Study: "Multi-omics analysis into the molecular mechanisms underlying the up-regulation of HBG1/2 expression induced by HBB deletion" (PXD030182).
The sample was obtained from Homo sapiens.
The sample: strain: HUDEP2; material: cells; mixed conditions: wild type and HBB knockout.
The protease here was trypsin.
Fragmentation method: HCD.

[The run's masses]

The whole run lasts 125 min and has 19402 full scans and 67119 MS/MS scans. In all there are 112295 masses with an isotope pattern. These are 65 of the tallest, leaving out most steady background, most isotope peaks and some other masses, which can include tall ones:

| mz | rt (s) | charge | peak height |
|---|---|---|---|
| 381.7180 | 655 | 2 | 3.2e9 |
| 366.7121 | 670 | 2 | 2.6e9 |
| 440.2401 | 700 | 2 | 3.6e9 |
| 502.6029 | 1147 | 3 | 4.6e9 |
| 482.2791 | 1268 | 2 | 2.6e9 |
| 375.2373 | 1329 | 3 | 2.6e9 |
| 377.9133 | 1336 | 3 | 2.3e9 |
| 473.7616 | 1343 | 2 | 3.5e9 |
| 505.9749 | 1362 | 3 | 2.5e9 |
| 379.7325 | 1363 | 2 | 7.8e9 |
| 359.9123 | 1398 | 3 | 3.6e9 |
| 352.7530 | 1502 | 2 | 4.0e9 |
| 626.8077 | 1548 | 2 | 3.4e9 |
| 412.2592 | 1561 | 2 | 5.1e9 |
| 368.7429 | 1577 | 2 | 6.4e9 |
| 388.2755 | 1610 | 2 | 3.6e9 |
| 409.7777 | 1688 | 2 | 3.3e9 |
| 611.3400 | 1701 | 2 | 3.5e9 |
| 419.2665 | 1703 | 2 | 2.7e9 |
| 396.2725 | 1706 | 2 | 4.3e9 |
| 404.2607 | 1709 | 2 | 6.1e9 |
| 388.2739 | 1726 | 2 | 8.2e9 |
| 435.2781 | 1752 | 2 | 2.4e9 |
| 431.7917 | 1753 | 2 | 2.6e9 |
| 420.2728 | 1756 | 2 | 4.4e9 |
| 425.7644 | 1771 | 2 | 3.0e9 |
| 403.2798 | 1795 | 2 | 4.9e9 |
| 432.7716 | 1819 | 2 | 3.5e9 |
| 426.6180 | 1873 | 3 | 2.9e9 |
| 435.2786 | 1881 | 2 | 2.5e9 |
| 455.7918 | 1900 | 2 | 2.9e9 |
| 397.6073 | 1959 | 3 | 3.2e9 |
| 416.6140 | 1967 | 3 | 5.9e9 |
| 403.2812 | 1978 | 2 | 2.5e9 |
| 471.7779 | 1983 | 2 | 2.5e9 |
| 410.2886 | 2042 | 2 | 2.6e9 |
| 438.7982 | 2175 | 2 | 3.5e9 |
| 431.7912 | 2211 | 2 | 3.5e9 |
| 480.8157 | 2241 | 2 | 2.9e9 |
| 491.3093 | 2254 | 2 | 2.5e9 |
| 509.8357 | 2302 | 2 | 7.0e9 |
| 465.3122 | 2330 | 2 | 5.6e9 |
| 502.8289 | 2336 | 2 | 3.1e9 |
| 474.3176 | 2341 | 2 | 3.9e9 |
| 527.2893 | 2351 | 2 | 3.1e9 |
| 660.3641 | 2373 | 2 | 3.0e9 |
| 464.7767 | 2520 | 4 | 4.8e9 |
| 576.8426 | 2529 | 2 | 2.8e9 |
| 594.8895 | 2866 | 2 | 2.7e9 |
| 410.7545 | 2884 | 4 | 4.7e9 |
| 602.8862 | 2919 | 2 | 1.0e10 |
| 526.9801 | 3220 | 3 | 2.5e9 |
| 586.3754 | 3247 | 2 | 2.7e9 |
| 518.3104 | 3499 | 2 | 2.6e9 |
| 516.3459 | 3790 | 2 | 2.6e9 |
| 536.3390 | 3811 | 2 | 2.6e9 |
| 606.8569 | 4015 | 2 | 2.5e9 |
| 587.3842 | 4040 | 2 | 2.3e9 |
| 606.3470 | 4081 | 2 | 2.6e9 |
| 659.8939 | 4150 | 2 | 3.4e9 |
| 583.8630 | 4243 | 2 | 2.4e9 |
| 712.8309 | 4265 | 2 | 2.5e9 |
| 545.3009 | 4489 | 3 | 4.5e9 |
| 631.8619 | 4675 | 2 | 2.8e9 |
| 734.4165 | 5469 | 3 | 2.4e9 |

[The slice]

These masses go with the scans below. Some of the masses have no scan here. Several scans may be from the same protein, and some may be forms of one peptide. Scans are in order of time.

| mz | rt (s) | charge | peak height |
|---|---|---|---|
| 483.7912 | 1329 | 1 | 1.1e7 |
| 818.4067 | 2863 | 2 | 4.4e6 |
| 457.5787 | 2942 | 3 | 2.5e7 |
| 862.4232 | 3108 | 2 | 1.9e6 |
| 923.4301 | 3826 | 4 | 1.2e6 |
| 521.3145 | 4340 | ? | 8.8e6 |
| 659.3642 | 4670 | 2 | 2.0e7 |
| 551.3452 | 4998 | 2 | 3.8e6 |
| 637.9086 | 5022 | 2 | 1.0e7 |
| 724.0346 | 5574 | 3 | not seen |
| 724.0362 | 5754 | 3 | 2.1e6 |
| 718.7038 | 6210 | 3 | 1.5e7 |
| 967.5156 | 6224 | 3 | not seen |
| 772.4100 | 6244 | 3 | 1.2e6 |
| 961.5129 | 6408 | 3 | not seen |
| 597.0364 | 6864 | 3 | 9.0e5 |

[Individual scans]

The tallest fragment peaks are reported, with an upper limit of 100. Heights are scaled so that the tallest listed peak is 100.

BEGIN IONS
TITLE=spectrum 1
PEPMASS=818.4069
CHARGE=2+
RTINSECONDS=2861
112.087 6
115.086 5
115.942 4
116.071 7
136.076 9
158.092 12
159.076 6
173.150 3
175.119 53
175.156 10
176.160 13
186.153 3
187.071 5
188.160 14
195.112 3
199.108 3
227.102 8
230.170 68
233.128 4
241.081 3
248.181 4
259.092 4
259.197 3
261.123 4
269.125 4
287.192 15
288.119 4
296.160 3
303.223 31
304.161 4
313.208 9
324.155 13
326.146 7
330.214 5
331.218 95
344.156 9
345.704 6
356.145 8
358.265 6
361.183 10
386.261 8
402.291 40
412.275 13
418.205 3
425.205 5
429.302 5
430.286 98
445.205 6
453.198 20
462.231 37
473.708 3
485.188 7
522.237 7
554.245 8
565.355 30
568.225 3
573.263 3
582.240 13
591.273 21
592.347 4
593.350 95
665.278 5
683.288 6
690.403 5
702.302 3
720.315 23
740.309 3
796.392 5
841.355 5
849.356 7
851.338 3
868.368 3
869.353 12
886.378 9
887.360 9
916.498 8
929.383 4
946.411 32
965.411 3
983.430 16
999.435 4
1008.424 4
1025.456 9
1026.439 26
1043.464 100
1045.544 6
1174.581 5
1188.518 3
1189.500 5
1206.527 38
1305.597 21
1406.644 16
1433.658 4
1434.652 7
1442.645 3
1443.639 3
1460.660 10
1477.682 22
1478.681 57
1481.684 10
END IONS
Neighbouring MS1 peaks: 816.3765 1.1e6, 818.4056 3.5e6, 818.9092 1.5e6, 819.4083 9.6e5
Candidate peptides:
1. (tmt)-TVYPPEEETGER [99%]
Annotation: 175.119 [y1 +R]; 304.161 [y2 +E]; 361.183 [y3 +G]; 462.231 [y4 +T]; 591.273 [y5 +E]; 720.315 [y6 +E]; 849.356 [y7 +E]; 946.411 [y8 +P]; 473.708 [y8++]; 1043.464 [y9 +P]; 522.237 [y9++]; 1206.527 [y10 +Y]; 1305.597 [y11 +V]; 331.218 [b1 +(tmt)-T]; 430.286 [b2 +V]; 593.350 [b3 +Y]; 690.403 [b4 +P]; 916.498 [b6 +PE]; 1045.544 [b7 +E]; 1174.581 [b8 +E]; 158.092 [y1-NH3]; 344.156 [y3-NH3]; 445.205 [y4-NH3]; 573.263 [y5-H2O]; 702.302 [y6-H2O]; 929.383 [y8-NH3]; 1025.456 [y9-H2O]; 1026.439 [y9-NH3]; 1188.518 [y10-H2O]; 1189.500 [y10-NH3]; 412.275 [b2-H2O]; 303.223 [a1]; 402.291 [a2]; 565.355 [a3]; 159.076 [int TG]; 187.071 [int GE]; 195.112 [int PP]; 199.108 [int PE-CO]; 227.102 [int PE]; 233.128 [int YP-CO]; 241.081 [int EE-H2O]; 259.092 [int EE]; 261.123 [int YP]; 288.119 [int ETG]; 324.155 [int PPE]; 356.145 [int PEE]; 453.198 [int PPEE]; 485.188 [int PEEE]; 582.240 [int PPEEE]; 683.288 [int PPEEET]; 112.087 [imm(R-NH3)]; 136.076 [imm(Y)]; 230.170 [intact tag]

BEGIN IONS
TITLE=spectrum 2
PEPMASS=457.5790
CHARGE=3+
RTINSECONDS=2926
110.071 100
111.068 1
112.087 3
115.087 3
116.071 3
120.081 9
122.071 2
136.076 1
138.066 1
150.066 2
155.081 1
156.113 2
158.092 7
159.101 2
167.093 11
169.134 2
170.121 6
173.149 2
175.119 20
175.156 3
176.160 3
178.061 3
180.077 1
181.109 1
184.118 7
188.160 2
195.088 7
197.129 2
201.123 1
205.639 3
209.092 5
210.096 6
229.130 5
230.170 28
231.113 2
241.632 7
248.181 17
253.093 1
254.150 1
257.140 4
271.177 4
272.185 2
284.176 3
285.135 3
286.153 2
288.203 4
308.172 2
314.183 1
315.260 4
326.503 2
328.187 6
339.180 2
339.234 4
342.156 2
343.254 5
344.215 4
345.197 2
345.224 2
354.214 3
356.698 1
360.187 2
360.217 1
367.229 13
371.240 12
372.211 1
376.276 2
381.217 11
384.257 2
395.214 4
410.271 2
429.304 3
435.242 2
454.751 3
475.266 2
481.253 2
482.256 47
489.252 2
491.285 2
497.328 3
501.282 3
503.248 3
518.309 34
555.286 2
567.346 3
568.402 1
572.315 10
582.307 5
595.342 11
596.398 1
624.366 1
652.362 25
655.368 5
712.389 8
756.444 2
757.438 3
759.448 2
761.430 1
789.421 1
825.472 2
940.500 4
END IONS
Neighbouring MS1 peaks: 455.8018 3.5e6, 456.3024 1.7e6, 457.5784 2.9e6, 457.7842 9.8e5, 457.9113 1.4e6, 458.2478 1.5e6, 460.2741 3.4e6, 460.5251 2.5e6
Candidate peptides:
1. (tmt)-HDLGHFM(ox)LR [99%]
Annotation: 175.119 [y1 +R]; 288.203 [y2 +L]; 435.242 [y3 +M(ox)]; 582.307 [y4 +F]; 360.187 [y5++ +H]; 367.229 [b1 +(tmt)-H]; 184.118 [b1++]; 482.256 [b2 +D]; 241.632 [b2++]; 595.342 [b3 +L]; 652.362 [b4 +G]; 789.421 [b5 +H]; 395.214 [b5++]; 158.092 [y1-NH3]; 271.177 [y2-NH3]; 371.240 [y3-CH4SO]; 518.309 [y4-CH4SO]; 655.368 [y5-CH4SO]; 328.187 [y5-CH4SO++]; 712.389 [y6-CH4SO]; 825.472 [y7-CH4SO]; 940.500 [y8-CH4SO]; 339.234 [a1]; 567.346 [a3]; 624.366 [a4]; 761.430 [a5]; 167.093 [int GH-CO]; 195.088 [int GH]; 257.140 [int HF-CO]; 285.135 [int HF]; 308.172 [int LGH]; 342.156 [int GHF]; 110.071 [imm(H)]; 112.087 [imm(R-NH3)]; 120.081 [imm(F)]; 230.170 [intact tag]

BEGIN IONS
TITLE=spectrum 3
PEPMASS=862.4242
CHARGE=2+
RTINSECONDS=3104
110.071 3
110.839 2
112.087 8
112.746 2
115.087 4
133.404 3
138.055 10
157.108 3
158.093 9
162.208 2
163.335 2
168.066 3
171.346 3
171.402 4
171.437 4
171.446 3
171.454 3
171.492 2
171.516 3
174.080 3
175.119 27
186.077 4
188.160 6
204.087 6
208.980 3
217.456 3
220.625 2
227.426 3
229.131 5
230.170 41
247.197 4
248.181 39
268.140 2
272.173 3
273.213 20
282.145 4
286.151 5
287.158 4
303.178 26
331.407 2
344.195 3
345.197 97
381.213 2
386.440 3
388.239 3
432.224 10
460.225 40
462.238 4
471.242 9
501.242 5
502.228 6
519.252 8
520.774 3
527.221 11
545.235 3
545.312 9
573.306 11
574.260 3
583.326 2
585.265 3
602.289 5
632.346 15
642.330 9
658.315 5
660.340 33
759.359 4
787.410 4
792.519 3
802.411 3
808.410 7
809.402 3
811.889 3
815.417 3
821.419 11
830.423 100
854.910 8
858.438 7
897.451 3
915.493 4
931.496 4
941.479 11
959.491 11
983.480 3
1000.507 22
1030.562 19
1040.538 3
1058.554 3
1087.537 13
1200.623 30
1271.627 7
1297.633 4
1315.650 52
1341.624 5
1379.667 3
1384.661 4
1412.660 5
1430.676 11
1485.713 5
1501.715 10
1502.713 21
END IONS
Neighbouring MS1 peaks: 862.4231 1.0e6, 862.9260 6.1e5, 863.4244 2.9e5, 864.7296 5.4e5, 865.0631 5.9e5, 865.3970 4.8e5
Candidate peptides:
1. (tmt)-N(deam)DLSPTTVM(ox)SEGAR [99%]
Annotation: 175.119 [y1 +R]; 303.178 [y3 +GA]; 432.224 [y4 +E]; 519.252 [y5 +S]; 345.197 [b1 +(tmt)-N(deam)]; 460.225 [b2 +D]; 573.306 [b3 +L]; 660.340 [b4 +S]; 858.438 [b6 +PT]; 959.491 [b7 +T]; 1058.554 [b8 +V]; 157.108 [y1-H2O]; 158.093 [y1-NH3]; 229.131 [y2-NH3]; 286.151 [y3-NH3]; 501.242 [y5-H2O]; 502.228 [y5-NH3]; 602.289 [y6-CH4SO]; 802.411 [y8-CH4SO]; 1000.507 [y10-CH4SO]; 1087.537 [y11-CH4SO]; 1200.623 [y12-CH4SO]; 1315.650 [y13-CH4SO]; 642.330 [b4-H2O]; 941.479 [b7-H2O]; 1040.538 [b8-H2O]; 545.312 [a3]; 632.346 [a4]; 931.496 [a7]; 1030.562 [a8]; 830.423 [prec-CH4SO++]; 112.087 [imm(R-NH3)]; 230.170 [intact tag]

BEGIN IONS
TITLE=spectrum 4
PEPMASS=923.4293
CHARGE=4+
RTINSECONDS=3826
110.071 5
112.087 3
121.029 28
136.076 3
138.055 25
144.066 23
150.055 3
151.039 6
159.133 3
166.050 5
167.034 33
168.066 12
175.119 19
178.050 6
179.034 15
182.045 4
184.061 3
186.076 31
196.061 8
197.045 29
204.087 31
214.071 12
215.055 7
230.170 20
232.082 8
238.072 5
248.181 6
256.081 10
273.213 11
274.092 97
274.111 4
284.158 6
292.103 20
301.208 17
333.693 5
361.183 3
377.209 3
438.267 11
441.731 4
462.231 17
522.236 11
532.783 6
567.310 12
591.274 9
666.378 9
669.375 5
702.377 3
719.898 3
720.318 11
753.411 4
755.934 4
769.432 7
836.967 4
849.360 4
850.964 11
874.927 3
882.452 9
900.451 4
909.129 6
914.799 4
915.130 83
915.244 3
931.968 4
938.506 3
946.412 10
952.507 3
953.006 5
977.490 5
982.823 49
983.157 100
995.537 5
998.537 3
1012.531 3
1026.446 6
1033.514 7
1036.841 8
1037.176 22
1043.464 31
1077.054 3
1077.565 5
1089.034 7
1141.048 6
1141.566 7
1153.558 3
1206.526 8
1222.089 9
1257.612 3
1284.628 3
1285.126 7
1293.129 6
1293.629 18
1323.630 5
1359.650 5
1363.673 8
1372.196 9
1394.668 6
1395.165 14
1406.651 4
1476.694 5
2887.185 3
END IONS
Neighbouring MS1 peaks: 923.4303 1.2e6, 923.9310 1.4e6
Candidate peptides:
1. (tmt)-AHEVSEISVRTVYPPEEETGER, carrying O-linked sugar of composition HexNAc1Hex1NeuAc2 (+947.323 Da) at an undetermined site [90%]
Annotation: 175.119 [y1 +R]; 361.183 [y3 +GE]; 462.231 [y4 +T]; 591.274 [y5 +E]; 720.318 [y6 +E]; 849.360 [y7 +E]; 946.412 [y8 +P]; 1043.464 [y9 +P]; 522.236 [y9++]; 1206.526 [y10 +Y]; 1406.651 [y12 +TV]; 874.927 [y15++ +SVR]; 1089.034 [y19++]; 1153.558 [y20++ +E]; 1222.089 [y21++ +H]; 301.208 [b1 +(tmt)-A]; 438.267 [b2 +H]; 567.310 [b3 +E]; 284.158 [b3++]; 666.378 [b4 +V]; 333.693 [b4++]; 753.411 [b5 +S]; 377.209 [b5++]; 882.452 [b6 +E]; 441.731 [b6++]; 995.537 [b7 +I]; 669.375 [b10++ +SVR]; 719.898 [b11++ +T]; 769.432 [b12++ +V]; 850.964 [b13++ +Y]; 1012.531 [b16++ +PPE]; 1077.054 [b17++ +E]; 1285.126 [b21++]; 1026.446 [y9-NH3]; 532.783 [b8-H2O++]; 273.213 [a1]; 138.055 [HexNAc fragment oxonium]; 144.066 [HexNAc fragment oxonium]; 168.066 [HexNAc-2H2O oxonium]; 186.076 [HexNAc-H2O oxonium]; 204.087 [HexNAc oxonium]; 274.092 [NeuAc-H2O oxonium]; 292.103 [NeuAc oxonium]; 915.130 [Y0+++]; 982.823 [Y1+++]; 1372.196 [Y0++]; 110.071 [imm(H)]; 112.087 [imm(R-NH3)]; 136.076 [imm(Y)]; 230.170 [intact tag]; 983.157 [Y1+++ isotope]

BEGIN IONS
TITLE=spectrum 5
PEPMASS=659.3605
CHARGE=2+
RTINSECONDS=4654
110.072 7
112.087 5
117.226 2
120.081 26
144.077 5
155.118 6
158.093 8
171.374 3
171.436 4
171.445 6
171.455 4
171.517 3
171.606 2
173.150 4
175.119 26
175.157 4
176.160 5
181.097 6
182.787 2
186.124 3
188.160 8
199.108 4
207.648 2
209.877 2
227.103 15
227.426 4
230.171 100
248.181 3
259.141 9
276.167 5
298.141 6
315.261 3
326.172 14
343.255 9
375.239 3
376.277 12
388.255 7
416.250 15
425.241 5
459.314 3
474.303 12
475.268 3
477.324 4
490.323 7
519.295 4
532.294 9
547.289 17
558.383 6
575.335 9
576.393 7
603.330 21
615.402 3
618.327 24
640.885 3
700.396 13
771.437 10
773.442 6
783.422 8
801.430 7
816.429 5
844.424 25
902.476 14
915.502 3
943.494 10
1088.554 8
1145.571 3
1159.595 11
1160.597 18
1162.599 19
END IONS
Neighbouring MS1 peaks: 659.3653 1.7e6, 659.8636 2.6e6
Candidate peptides:
1. (tmt)-WMAPEVVTR [99%]
Annotation: 175.119 [y1 +R]; 276.167 [y2 +T]; 375.239 [y3 +V]; 474.303 [y4 +V]; 700.396 [y6 +PE]; 771.437 [y7 +A]; 902.476 [y8 +M]; 416.250 [b1 +(tmt)-W]; 547.289 [b2 +M]; 618.327 [b3 +A]; 844.424 [b5 +PE]; 943.494 [b6 +V]; 158.093 [y1-NH3]; 259.141 [y2-NH3]; 388.255 [a1]; 519.295 [a2]; 816.429 [a5]; 915.502 [a6]; 298.141 [int APE]; 326.172 [int PEV]; 425.241 [int PEVV]; 112.087 [imm(R-NH3)]; 230.171 [intact tag]

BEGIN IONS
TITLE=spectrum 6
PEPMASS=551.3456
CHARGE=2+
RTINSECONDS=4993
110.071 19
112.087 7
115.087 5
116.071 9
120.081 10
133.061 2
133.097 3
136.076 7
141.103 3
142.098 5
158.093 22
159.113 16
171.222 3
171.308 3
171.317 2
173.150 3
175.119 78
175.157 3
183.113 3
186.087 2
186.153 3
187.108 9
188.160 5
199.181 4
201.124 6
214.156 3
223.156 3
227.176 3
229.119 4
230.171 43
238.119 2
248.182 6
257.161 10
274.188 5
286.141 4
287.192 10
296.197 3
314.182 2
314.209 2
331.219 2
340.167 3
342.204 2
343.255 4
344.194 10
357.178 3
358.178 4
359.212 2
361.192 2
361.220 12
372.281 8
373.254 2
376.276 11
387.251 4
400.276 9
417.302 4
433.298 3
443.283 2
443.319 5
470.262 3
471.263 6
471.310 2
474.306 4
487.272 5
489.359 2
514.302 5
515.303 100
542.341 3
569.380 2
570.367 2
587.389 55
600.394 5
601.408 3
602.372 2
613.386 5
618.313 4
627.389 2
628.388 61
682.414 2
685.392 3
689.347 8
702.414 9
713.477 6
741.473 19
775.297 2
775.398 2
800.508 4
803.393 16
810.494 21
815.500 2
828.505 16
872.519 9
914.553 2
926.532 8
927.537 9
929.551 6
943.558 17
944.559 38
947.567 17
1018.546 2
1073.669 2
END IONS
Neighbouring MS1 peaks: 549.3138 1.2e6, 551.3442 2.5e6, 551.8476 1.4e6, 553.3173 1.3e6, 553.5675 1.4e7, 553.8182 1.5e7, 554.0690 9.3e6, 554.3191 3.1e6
Candidate peptides:
1. (tmt)-GLDLISVR [99%]
Annotation: 175.119 [y1 +R]; 274.188 [y2 +V]; 361.220 [y3 +S]; 474.306 [y4 +I]; 587.389 [y5 +L]; 702.414 [y6 +D]; 815.500 [y7 +L]; 287.192 [b1 +(tmt)-G]; 400.276 [b2 +L]; 515.303 [b3 +D]; 628.388 [b4 +L]; 741.473 [b5 +I]; 828.505 [b6 +S]; 158.093 [y1-NH3]; 257.161 [y2-NH3]; 344.194 [y3-NH3]; 569.380 [y5-H2O]; 570.367 [y5-NH3]; 685.392 [y6-NH3]; 810.494 [b6-H2O]; 372.281 [a2]; 600.394 [a4]; 713.477 [a5]; 800.508 [a6]; 542.341 [prec-H2O++]; 159.113 [int SV-CO]; 183.113 [int IS-H2O]; 187.108 [int SV]; 199.181 [int LI-CO]; 201.124 [int IS]; 227.176 [int LI]; 229.119 [int LD]; 296.197 [int LIS-H2O]; 314.209 [int LIS]; 342.204 [int LDL]; 112.087 [imm(R-NH3)]; 230.171 [intact tag]

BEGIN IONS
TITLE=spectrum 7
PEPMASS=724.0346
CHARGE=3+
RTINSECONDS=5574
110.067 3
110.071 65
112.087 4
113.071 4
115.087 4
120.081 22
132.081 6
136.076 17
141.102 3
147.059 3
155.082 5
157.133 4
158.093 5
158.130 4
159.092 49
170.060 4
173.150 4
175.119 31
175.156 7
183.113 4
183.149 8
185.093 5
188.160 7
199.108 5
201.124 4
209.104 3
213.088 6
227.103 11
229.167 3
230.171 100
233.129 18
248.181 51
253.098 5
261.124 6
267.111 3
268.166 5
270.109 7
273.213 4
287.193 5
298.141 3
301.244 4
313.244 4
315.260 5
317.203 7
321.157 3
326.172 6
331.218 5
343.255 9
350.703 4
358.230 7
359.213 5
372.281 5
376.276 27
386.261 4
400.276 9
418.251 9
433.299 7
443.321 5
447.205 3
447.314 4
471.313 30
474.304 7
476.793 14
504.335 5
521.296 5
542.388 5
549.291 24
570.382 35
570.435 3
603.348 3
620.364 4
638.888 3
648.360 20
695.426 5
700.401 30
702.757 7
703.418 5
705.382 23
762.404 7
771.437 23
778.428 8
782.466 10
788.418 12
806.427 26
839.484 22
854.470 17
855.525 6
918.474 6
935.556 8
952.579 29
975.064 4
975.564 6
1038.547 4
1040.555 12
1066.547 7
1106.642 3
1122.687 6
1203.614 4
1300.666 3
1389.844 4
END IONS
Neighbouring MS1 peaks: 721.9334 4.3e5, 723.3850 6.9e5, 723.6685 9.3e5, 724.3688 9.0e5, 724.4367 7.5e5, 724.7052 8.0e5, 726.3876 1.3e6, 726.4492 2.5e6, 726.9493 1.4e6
Compared with scan 5, this peptide measures about 852.38 Da heavier. The peaks in common include scan 5's y1, y4, y6 and y7.
Candidate peptides:
1. (tmt)-STMVGTPYWM(ox)APEVVTR [99%]
Annotation: 175.119 [y1 +R]; 474.304 [y4 +VVT]; 603.348 [y5 +E]; 700.401 [y6 +P]; 350.703 [y6++]; 771.437 [y7 +A]; 918.474 [y8 +M(ox)]; 317.203 [b1 +(tmt)-S]; 418.251 [b2 +T]; 549.291 [b3 +M]; 648.360 [b4 +V]; 705.382 [b5 +G]; 806.427 [b6 +T]; 1066.547 [b8 +PY]; 158.093 [y1-NH3]; 854.470 [y8-CH4SO]; 1040.555 [y9-CH4SO]; 1203.614 [y10-CH4SO]; 1300.666 [y11-CH4SO]; 788.418 [b6-H2O]; 521.296 [a3]; 620.364 [a4]; 1038.547 [a8]; 298.141 [int APE]; 326.172 [int PEV]; 447.205 [int PYW]; 112.087 [imm(R-NH3)]; 136.076 [imm(Y)]; 159.092 [imm(W)]; 230.171 [intact tag]

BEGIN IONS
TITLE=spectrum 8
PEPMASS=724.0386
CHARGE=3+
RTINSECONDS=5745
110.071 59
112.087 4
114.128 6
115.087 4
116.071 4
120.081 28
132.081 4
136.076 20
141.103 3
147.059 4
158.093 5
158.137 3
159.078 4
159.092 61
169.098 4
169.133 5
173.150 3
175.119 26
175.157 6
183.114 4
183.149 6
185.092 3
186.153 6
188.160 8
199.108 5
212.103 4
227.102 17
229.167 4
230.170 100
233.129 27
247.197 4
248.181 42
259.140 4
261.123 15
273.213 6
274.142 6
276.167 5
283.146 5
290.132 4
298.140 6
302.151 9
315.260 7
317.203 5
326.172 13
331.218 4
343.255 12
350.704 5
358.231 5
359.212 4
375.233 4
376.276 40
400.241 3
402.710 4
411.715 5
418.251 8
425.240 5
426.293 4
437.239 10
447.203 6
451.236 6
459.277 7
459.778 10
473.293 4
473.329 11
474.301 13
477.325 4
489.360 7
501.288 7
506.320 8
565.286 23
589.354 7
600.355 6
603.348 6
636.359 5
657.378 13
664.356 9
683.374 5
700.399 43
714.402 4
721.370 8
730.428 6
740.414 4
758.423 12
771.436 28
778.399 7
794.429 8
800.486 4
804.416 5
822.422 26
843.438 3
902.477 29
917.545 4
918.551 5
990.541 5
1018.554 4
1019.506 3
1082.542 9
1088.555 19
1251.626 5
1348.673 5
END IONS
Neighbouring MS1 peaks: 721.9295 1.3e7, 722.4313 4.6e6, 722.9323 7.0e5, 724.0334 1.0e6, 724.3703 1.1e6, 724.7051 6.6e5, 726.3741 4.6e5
The same precursor as scan 7, but 3 min later. A modification may sit on another residue here, which would move the fragments between the two sites. The peaks in common include scan 7's b1, b2, y1, y4, y5, y6, y6++ and y7.
Candidate peptides:
1. (tmt)-STM(ox)VGTPYWMAPEVVTR [99%]
Annotation: 175.119 [y1 +R]; 276.167 [y2 +T]; 375.233 [y3 +V]; 474.301 [y4 +V]; 603.348 [y5 +E]; 700.399 [y6 +P]; 350.704 [y6++]; 771.436 [y7 +A]; 902.477 [y8 +M]; 1088.555 [y9 +W]; 1251.626 [y10 +Y]; 1348.673 [y11 +P]; 317.203 [b1 +(tmt)-S]; 418.251 [b2 +T]; 565.286 [b3 +M(ox)]; 664.356 [b4 +V]; 721.370 [b5 +G]; 822.422 [b6 +T]; 1082.542 [b8 +PY]; 158.093 [y1-NH3]; 259.140 [y2-NH3]; 683.374 [y6-NH3]; 400.241 [b2-H2O]; 501.288 [b3-CH4SO]; 600.355 [b4-CH4SO]; 657.378 [b5-CH4SO]; 758.423 [b6-CH4SO]; 804.416 [b6-H2O]; 636.359 [a4]; 794.429 [a6]; 298.140 [int APE]; 326.172 [int PEV]; 425.240 [int PEVV]; 447.203 [int PYW]; 112.087 [imm(R-NH3)]; 136.076 [imm(Y)]; 159.092 [imm(W)]; 230.170 [intact tag]

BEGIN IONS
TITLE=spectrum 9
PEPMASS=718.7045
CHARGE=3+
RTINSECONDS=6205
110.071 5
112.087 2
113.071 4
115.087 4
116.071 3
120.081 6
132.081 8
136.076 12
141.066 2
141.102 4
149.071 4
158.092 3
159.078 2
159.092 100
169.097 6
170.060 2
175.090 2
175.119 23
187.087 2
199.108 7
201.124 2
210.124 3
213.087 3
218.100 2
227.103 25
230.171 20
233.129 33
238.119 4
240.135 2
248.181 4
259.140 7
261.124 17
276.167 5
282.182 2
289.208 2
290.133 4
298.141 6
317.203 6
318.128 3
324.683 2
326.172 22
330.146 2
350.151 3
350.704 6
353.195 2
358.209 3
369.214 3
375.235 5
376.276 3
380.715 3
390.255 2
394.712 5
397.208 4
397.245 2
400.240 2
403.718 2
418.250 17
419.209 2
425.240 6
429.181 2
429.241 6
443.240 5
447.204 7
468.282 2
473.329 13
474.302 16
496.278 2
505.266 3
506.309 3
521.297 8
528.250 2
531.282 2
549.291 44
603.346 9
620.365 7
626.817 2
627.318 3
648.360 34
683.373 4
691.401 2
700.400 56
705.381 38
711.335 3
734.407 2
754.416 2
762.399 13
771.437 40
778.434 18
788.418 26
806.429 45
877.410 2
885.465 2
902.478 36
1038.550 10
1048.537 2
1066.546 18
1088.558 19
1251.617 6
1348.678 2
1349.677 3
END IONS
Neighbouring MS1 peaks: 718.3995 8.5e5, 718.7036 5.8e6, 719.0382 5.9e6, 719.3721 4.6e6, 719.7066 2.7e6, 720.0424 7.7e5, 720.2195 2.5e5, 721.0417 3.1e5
Compared with scan 7, this peptide measures about 15.99 Da lighter. Recurring here: scan 7's b6, b8, y1, y4, y5, y6, y6++ and y7. Shifted by that mass: scan 7's y8 to 902.478.
Candidate peptides:
1. (tmt)-STMVGTPYWMAPEVVTR [99%]
Annotation: 175.119 [y1 +R]; 276.167 [y2 +T]; 375.235 [y3 +V]; 474.302 [y4 +V]; 603.346 [y5 +E]; 700.400 [y6 +P]; 350.704 [y6++]; 771.437 [y7 +A]; 902.478 [y8 +M]; 1088.558 [y9 +W]; 1251.617 [y10 +Y]; 1348.678 [y11 +P]; 317.203 [b1 +(tmt)-S]; 418.250 [b2 +T]; 549.291 [b3 +M]; 648.360 [b4 +V]; 705.381 [b5 +G]; 806.429 [b6 +T]; 1066.546 [b8 +PY]; 158.092 [y1-NH3]; 259.140 [y2-NH3]; 358.209 [y3-NH3]; 683.373 [y6-NH3]; 754.416 [y7-NH3]; 400.240 [b2-H2O]; 531.282 [b3-H2O]; 788.418 [b6-H2O]; 885.465 [b7-H2O]; 1048.537 [b8-H2O]; 289.208 [a1]; 390.255 [a2]; 521.297 [a3]; 620.365 [a4]; 778.434 [a6]; 1038.550 [a8]; 141.066 [int GT-H2O]; 141.102 [int AP-CO]; 159.078 [int GT]; 169.097 [int AP]; 199.108 [int TP]; 201.124 [int VT]; 227.103 [int PE]; 233.129 [int PY-CO]; 261.124 [int PY]; 290.133 [int WM-CO]; 298.141 [int APE]; 318.128 [int WM]; 326.172 [int PEV]; 350.151 [int YW]; 397.208 [int APEV]; 425.240 [int PEVV]; 429.181 [int MAPE]; 447.204 [int PYW]; 112.087 [imm(R-NH3)]; 136.076 [imm(Y)]; 159.092 [imm(W)]; 230.171 [intact tag]; 1349.677 [y11 isotope]

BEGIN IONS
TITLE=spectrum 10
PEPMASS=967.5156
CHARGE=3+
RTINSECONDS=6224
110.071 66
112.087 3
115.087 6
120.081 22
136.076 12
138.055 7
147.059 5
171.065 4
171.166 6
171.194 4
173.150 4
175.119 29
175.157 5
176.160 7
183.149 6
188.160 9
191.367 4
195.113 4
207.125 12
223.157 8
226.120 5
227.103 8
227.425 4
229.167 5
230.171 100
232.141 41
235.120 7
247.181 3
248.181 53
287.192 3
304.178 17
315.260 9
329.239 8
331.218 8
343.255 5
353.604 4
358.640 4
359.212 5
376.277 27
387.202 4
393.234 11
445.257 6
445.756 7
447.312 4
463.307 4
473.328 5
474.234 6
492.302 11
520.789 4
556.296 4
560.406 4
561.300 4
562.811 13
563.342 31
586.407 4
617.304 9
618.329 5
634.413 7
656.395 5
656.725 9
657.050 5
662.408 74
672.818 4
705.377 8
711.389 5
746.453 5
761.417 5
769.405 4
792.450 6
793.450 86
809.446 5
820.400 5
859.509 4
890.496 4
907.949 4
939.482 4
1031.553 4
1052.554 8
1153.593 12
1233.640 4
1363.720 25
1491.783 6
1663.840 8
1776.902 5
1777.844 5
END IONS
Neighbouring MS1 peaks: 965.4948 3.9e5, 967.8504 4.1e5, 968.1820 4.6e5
Candidate peptides:
1. (tmt)-YVAVMPPHIGDQPLTGAYTVTLDGR [99%]
Annotation: 175.119 [y1 +R]; 232.141 [y2 +G]; 561.300 [y5 +TLD]; 761.417 [y7 +TV]; 1153.593 [y11]; 1363.720 [y13 +PL]; 1491.783 [y14 +Q]; 1663.840 [y16 +GD]; 1776.902 [y17 +I]; 393.234 [b1 +(tmt)-Y]; 492.302 [b2 +V]; 563.342 [b3 +A]; 662.408 [b4 +V]; 793.450 [b5 +M]; 890.496 [b6 +P]; 562.811 [b8++ +PH]; 705.377 [b11++ +IGD]; 769.405 [b12++ +Q]; 634.413 [a4]; 195.113 [int PP]; 207.125 [int PH-CO]; 226.120 [int QP]; 235.120 [int PH]; 445.257 [int PPHI]; 617.304 [int PPHIGD]; 110.071 [imm(H)]; 112.087 [imm(R-NH3)]; 136.076 [imm(Y)]; 230.171 [intact tag]

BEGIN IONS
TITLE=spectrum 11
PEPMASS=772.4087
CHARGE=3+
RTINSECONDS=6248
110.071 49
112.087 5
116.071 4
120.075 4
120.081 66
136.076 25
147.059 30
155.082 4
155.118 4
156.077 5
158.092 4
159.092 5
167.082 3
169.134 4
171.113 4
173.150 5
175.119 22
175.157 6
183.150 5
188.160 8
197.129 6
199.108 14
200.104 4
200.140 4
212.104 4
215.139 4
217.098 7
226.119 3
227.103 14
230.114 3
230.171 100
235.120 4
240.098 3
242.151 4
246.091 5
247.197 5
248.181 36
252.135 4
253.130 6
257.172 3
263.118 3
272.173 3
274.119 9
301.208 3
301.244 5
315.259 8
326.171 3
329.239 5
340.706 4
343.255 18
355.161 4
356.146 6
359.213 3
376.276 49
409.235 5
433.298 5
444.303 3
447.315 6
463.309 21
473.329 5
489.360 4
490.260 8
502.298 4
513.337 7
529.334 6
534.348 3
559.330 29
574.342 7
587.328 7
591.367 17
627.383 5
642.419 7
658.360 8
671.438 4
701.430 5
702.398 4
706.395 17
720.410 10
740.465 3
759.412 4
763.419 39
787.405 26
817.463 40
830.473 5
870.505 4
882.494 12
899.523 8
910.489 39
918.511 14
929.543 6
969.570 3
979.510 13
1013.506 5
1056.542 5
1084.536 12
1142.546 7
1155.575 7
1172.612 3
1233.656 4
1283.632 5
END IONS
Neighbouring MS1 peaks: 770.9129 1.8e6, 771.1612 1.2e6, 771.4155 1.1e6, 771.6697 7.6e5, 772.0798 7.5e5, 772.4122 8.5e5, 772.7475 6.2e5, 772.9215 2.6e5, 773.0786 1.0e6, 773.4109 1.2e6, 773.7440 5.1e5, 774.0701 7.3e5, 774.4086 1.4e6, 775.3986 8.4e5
Candidate peptides:
1. [+229.1629]-LTDFGFC[+71.0371]AQITPEQSK[+229.1629] at M+1 [90%]
Annotation: 376.276 [y1 +K[+229.1629]]; 463.309 [y2 +S]; 591.367 [y3 +Q]; 720.410 [y4 +E]; 817.463 [y5 +P]; 409.235 [y5++]; 918.511 [y6 +T]; 343.255 [b1 +[+229.1629]-L]; 444.303 [b2 +T]; 559.330 [b3 +D]; 706.395 [b4 +F]; 763.419 [b5 +G]; 910.489 [b6 +F]; 1084.536 [b7 +C[+71.0371]]; 1155.575 [b8 +A]; 1283.632 [b9 +Q]; 574.342 [y3-NH3]; 702.398 [y4-H2O]; 315.259 [a1]; 882.494 [a6]; 1056.542 [a7]; 355.161 [int PEQ]; 120.081 [imm(F)]; 230.171 [intact tag]

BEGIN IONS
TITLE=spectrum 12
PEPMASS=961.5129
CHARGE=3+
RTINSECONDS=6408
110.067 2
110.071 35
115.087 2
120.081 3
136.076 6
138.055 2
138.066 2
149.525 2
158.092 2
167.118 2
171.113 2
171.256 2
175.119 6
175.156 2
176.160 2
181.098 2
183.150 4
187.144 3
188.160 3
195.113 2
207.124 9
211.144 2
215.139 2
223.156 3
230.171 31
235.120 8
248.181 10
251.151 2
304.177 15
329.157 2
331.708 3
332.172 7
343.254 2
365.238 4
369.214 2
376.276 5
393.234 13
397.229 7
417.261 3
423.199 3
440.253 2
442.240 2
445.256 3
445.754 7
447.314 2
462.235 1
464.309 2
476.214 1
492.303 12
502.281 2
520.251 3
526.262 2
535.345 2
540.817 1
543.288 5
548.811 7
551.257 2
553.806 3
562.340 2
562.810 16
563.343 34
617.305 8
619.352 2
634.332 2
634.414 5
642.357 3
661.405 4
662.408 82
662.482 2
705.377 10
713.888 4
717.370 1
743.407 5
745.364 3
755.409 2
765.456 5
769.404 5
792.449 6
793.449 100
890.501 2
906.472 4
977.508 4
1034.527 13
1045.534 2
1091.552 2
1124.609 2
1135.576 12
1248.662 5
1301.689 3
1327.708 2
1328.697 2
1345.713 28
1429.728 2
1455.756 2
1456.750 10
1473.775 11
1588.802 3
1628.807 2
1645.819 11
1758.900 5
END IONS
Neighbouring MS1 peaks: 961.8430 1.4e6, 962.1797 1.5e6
Relative to scan 10, the neutral mass is about 18.01 Da lighter. The peaks in common include scan 10's b3, b4, b5, b6, b8++, b11++, b12++ and y1. Moved by the same mass: that scan's y5 to 543.288, y7 to 743.407, y11 to 1135.576, y13 to 1345.713, y14 to 1473.775.
Candidate peptides:
1. (tmt)-YVAVMPPHIGDQPLTGAYTVTLD(-h2o)GR [85%]
2. none of these [15%]
Annotation: 175.119 [y1 +R]; 329.157 [y3 +D(-h2o)G]; 442.240 [y4 +L]; 543.288 [y5 +T]; 642.357 [y6 +V]; 743.407 [y7 +T]; 906.472 [y8 +Y]; 977.508 [y9 +A]; 1034.527 [y10 +G]; 1135.576 [y11 +T]; 1248.662 [y12 +L]; 1345.713 [y13 +P]; 1473.775 [y14 +Q]; 1588.802 [y15 +D]; 1645.819 [y16 +G]; 1758.900 [y17 +I]; 1045.534 [y20++ +PPH]; 393.234 [b1 +(tmt)-Y]; 492.303 [b2 +V]; 563.343 [b3 +A]; 662.408 [b4 +V]; 793.449 [b5 +M]; 890.501 [b6 +P]; 1124.609 [b8 +PH]; 562.810 [b8++]; 619.352 [b9++ +I]; 705.377 [b11++ +GD]; 769.404 [b12++ +Q]; 158.092 [y1-NH3]; 526.262 [y5-NH3]; 1327.708 [y13-H2O]; 1328.697 [y13-NH3]; 1455.756 [y14-H2O]; 1456.750 [y14-NH3]; 1628.807 [y16-NH3]; 553.806 [b8-H2O++]; 365.238 [a1]; 464.309 [a2]; 535.345 [a3]; 634.414 [a4]; 765.456 [a5]; 167.118 [int PP-CO]; 171.113 [int VA]; 183.150 [int PL-CO]; 187.144 [int LT-CO]; 195.113 [int PP]; 207.124 [int PH-CO]; 211.144 [int PL]; 215.139 [int LT]; 223.156 [int HI-CO]; 235.120 [int PH]; 251.151 [int HI]; 332.172 [int PPH]; 369.214 [int PLTG]; 423.199 [int HIGD]; 440.253 [int QPLT]; 445.256 [int PPHI]; 502.281 [int PPHIG]; 520.251 [int PHIGD]; 617.305 [int PPHIGD]; 110.071 [imm(H)]; 136.076 [imm(Y)]; 230.171 [intact tag]

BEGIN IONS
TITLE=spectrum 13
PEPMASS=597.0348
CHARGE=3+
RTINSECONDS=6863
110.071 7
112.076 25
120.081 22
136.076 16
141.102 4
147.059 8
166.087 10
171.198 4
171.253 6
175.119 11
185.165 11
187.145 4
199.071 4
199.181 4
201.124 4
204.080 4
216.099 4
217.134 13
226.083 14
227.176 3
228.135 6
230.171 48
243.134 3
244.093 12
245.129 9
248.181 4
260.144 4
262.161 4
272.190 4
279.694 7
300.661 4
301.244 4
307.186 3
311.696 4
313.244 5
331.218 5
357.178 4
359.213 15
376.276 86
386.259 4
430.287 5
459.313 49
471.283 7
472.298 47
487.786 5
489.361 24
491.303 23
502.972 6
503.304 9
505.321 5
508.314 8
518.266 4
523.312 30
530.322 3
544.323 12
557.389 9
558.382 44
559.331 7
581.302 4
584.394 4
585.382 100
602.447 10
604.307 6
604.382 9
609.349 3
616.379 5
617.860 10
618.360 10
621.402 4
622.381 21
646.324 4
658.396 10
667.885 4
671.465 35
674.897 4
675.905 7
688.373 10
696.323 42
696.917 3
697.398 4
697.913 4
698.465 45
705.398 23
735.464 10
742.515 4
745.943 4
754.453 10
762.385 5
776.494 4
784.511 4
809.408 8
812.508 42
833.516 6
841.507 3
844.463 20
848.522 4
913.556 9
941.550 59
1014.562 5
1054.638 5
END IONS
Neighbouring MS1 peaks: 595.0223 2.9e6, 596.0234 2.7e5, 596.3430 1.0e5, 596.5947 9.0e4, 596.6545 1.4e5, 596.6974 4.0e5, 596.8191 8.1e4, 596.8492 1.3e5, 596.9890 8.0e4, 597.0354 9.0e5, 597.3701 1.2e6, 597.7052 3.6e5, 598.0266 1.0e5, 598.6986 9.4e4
Candidate peptides:
1. (tmt)-ELIINEILVM(ox)K(tmt) [99%]
Annotation: 376.276 [y1 +K(tmt)]; 523.312 [y2 +M(ox)]; 262.161 [y2++]; 622.381 [y3 +V]; 311.696 [y3++]; 735.464 [y4 +L]; 359.213 [b1 +(tmt)-E]; 472.298 [b2 +L]; 585.382 [b3 +I]; 698.465 [b4 +I]; 812.508 [b5 +N]; 941.550 [b6 +E]; 1054.638 [b7 +I]; 459.313 [y2-CH4SO]; 558.382 [y3-CH4SO]; 279.694 [y3-CH4SO++]; 671.465 [y4-CH4SO]; 331.218 [a1]; 557.389 [a3]; 784.511 [a5]; 913.556 [a6]; 357.178 [int INE]; 230.171 [intact tag]

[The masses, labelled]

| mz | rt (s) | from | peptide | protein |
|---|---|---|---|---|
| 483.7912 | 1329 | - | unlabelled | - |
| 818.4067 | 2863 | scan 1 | (tmt)-TVYPPEEETGER | GYPA |
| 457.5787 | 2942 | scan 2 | (tmt)-HDLGHFM(ox)LR | BLVRB |
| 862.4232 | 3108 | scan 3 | (tmt)-N(deam)DLSPTTVM(ox)SEGAR | BLVRB |
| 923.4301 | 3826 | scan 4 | (tmt)-AHEVSEISVRTVYPPEEETGER with O-linked sugar of composition HexNAc1Hex1NeuAc2 (+947.323 Da); the site is not settled | GYPA |
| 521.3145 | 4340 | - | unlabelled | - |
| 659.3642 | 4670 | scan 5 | (tmt)-WMAPEVVTR | PAK2 (or a close relative) |
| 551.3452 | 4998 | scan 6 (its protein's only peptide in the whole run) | (tmt)-GLDLISVR | DDX59 (rests on one peptide) |
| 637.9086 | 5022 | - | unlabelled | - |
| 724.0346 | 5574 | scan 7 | (tmt)-STMVGTPYWM(ox)APEVVTR | PAK2 (or a close relative) |
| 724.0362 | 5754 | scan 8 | (tmt)-STM(ox)VGTPYWMAPEVVTR | PAK2 (or a close relative) |
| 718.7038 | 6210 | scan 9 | (tmt)-STMVGTPYWMAPEVVTR | PAK2 (or a close relative) |
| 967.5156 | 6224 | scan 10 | (tmt)-YVAVMPPHIGDQPLTGAYTVTLDGR | BLVRB |
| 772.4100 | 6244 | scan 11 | [+229.1629]-LTDFGFC[+71.0371]AQITPEQSK[+229.1629] at M+1 | PAK2 (or a close relative) |
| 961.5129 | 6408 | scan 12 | (tmt)-YVAVMPPHIGDQPLTGAYTVTLD(-h2o)GR | BLVRB |
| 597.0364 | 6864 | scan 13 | (tmt)-ELIINEILVM(ox)K(tmt) | PAK2 |

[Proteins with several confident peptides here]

- Scans 1 and 4: 2 peptides of Glycophorin-A (GYPA, P02724). These scans cover residues 59-80 of its 150 residues.
- Scans 2, 3, 10 and 12: 3 peptides of Flavin reductase (NADPH) (BLVRB, P30043). These scans cover residues 79-92, 146-170 and 179-187 of its 206 residues.
- Scans 5, 7, 8, 9, 11 and 13: 4 peptides of Serine/threonine-protein kinase PAK 2 (PAK2, Q13177). These scans cover residues 289-299, 384-399 and 401-417 of its 524 residues. 3 of the peptides could also come from a close relative.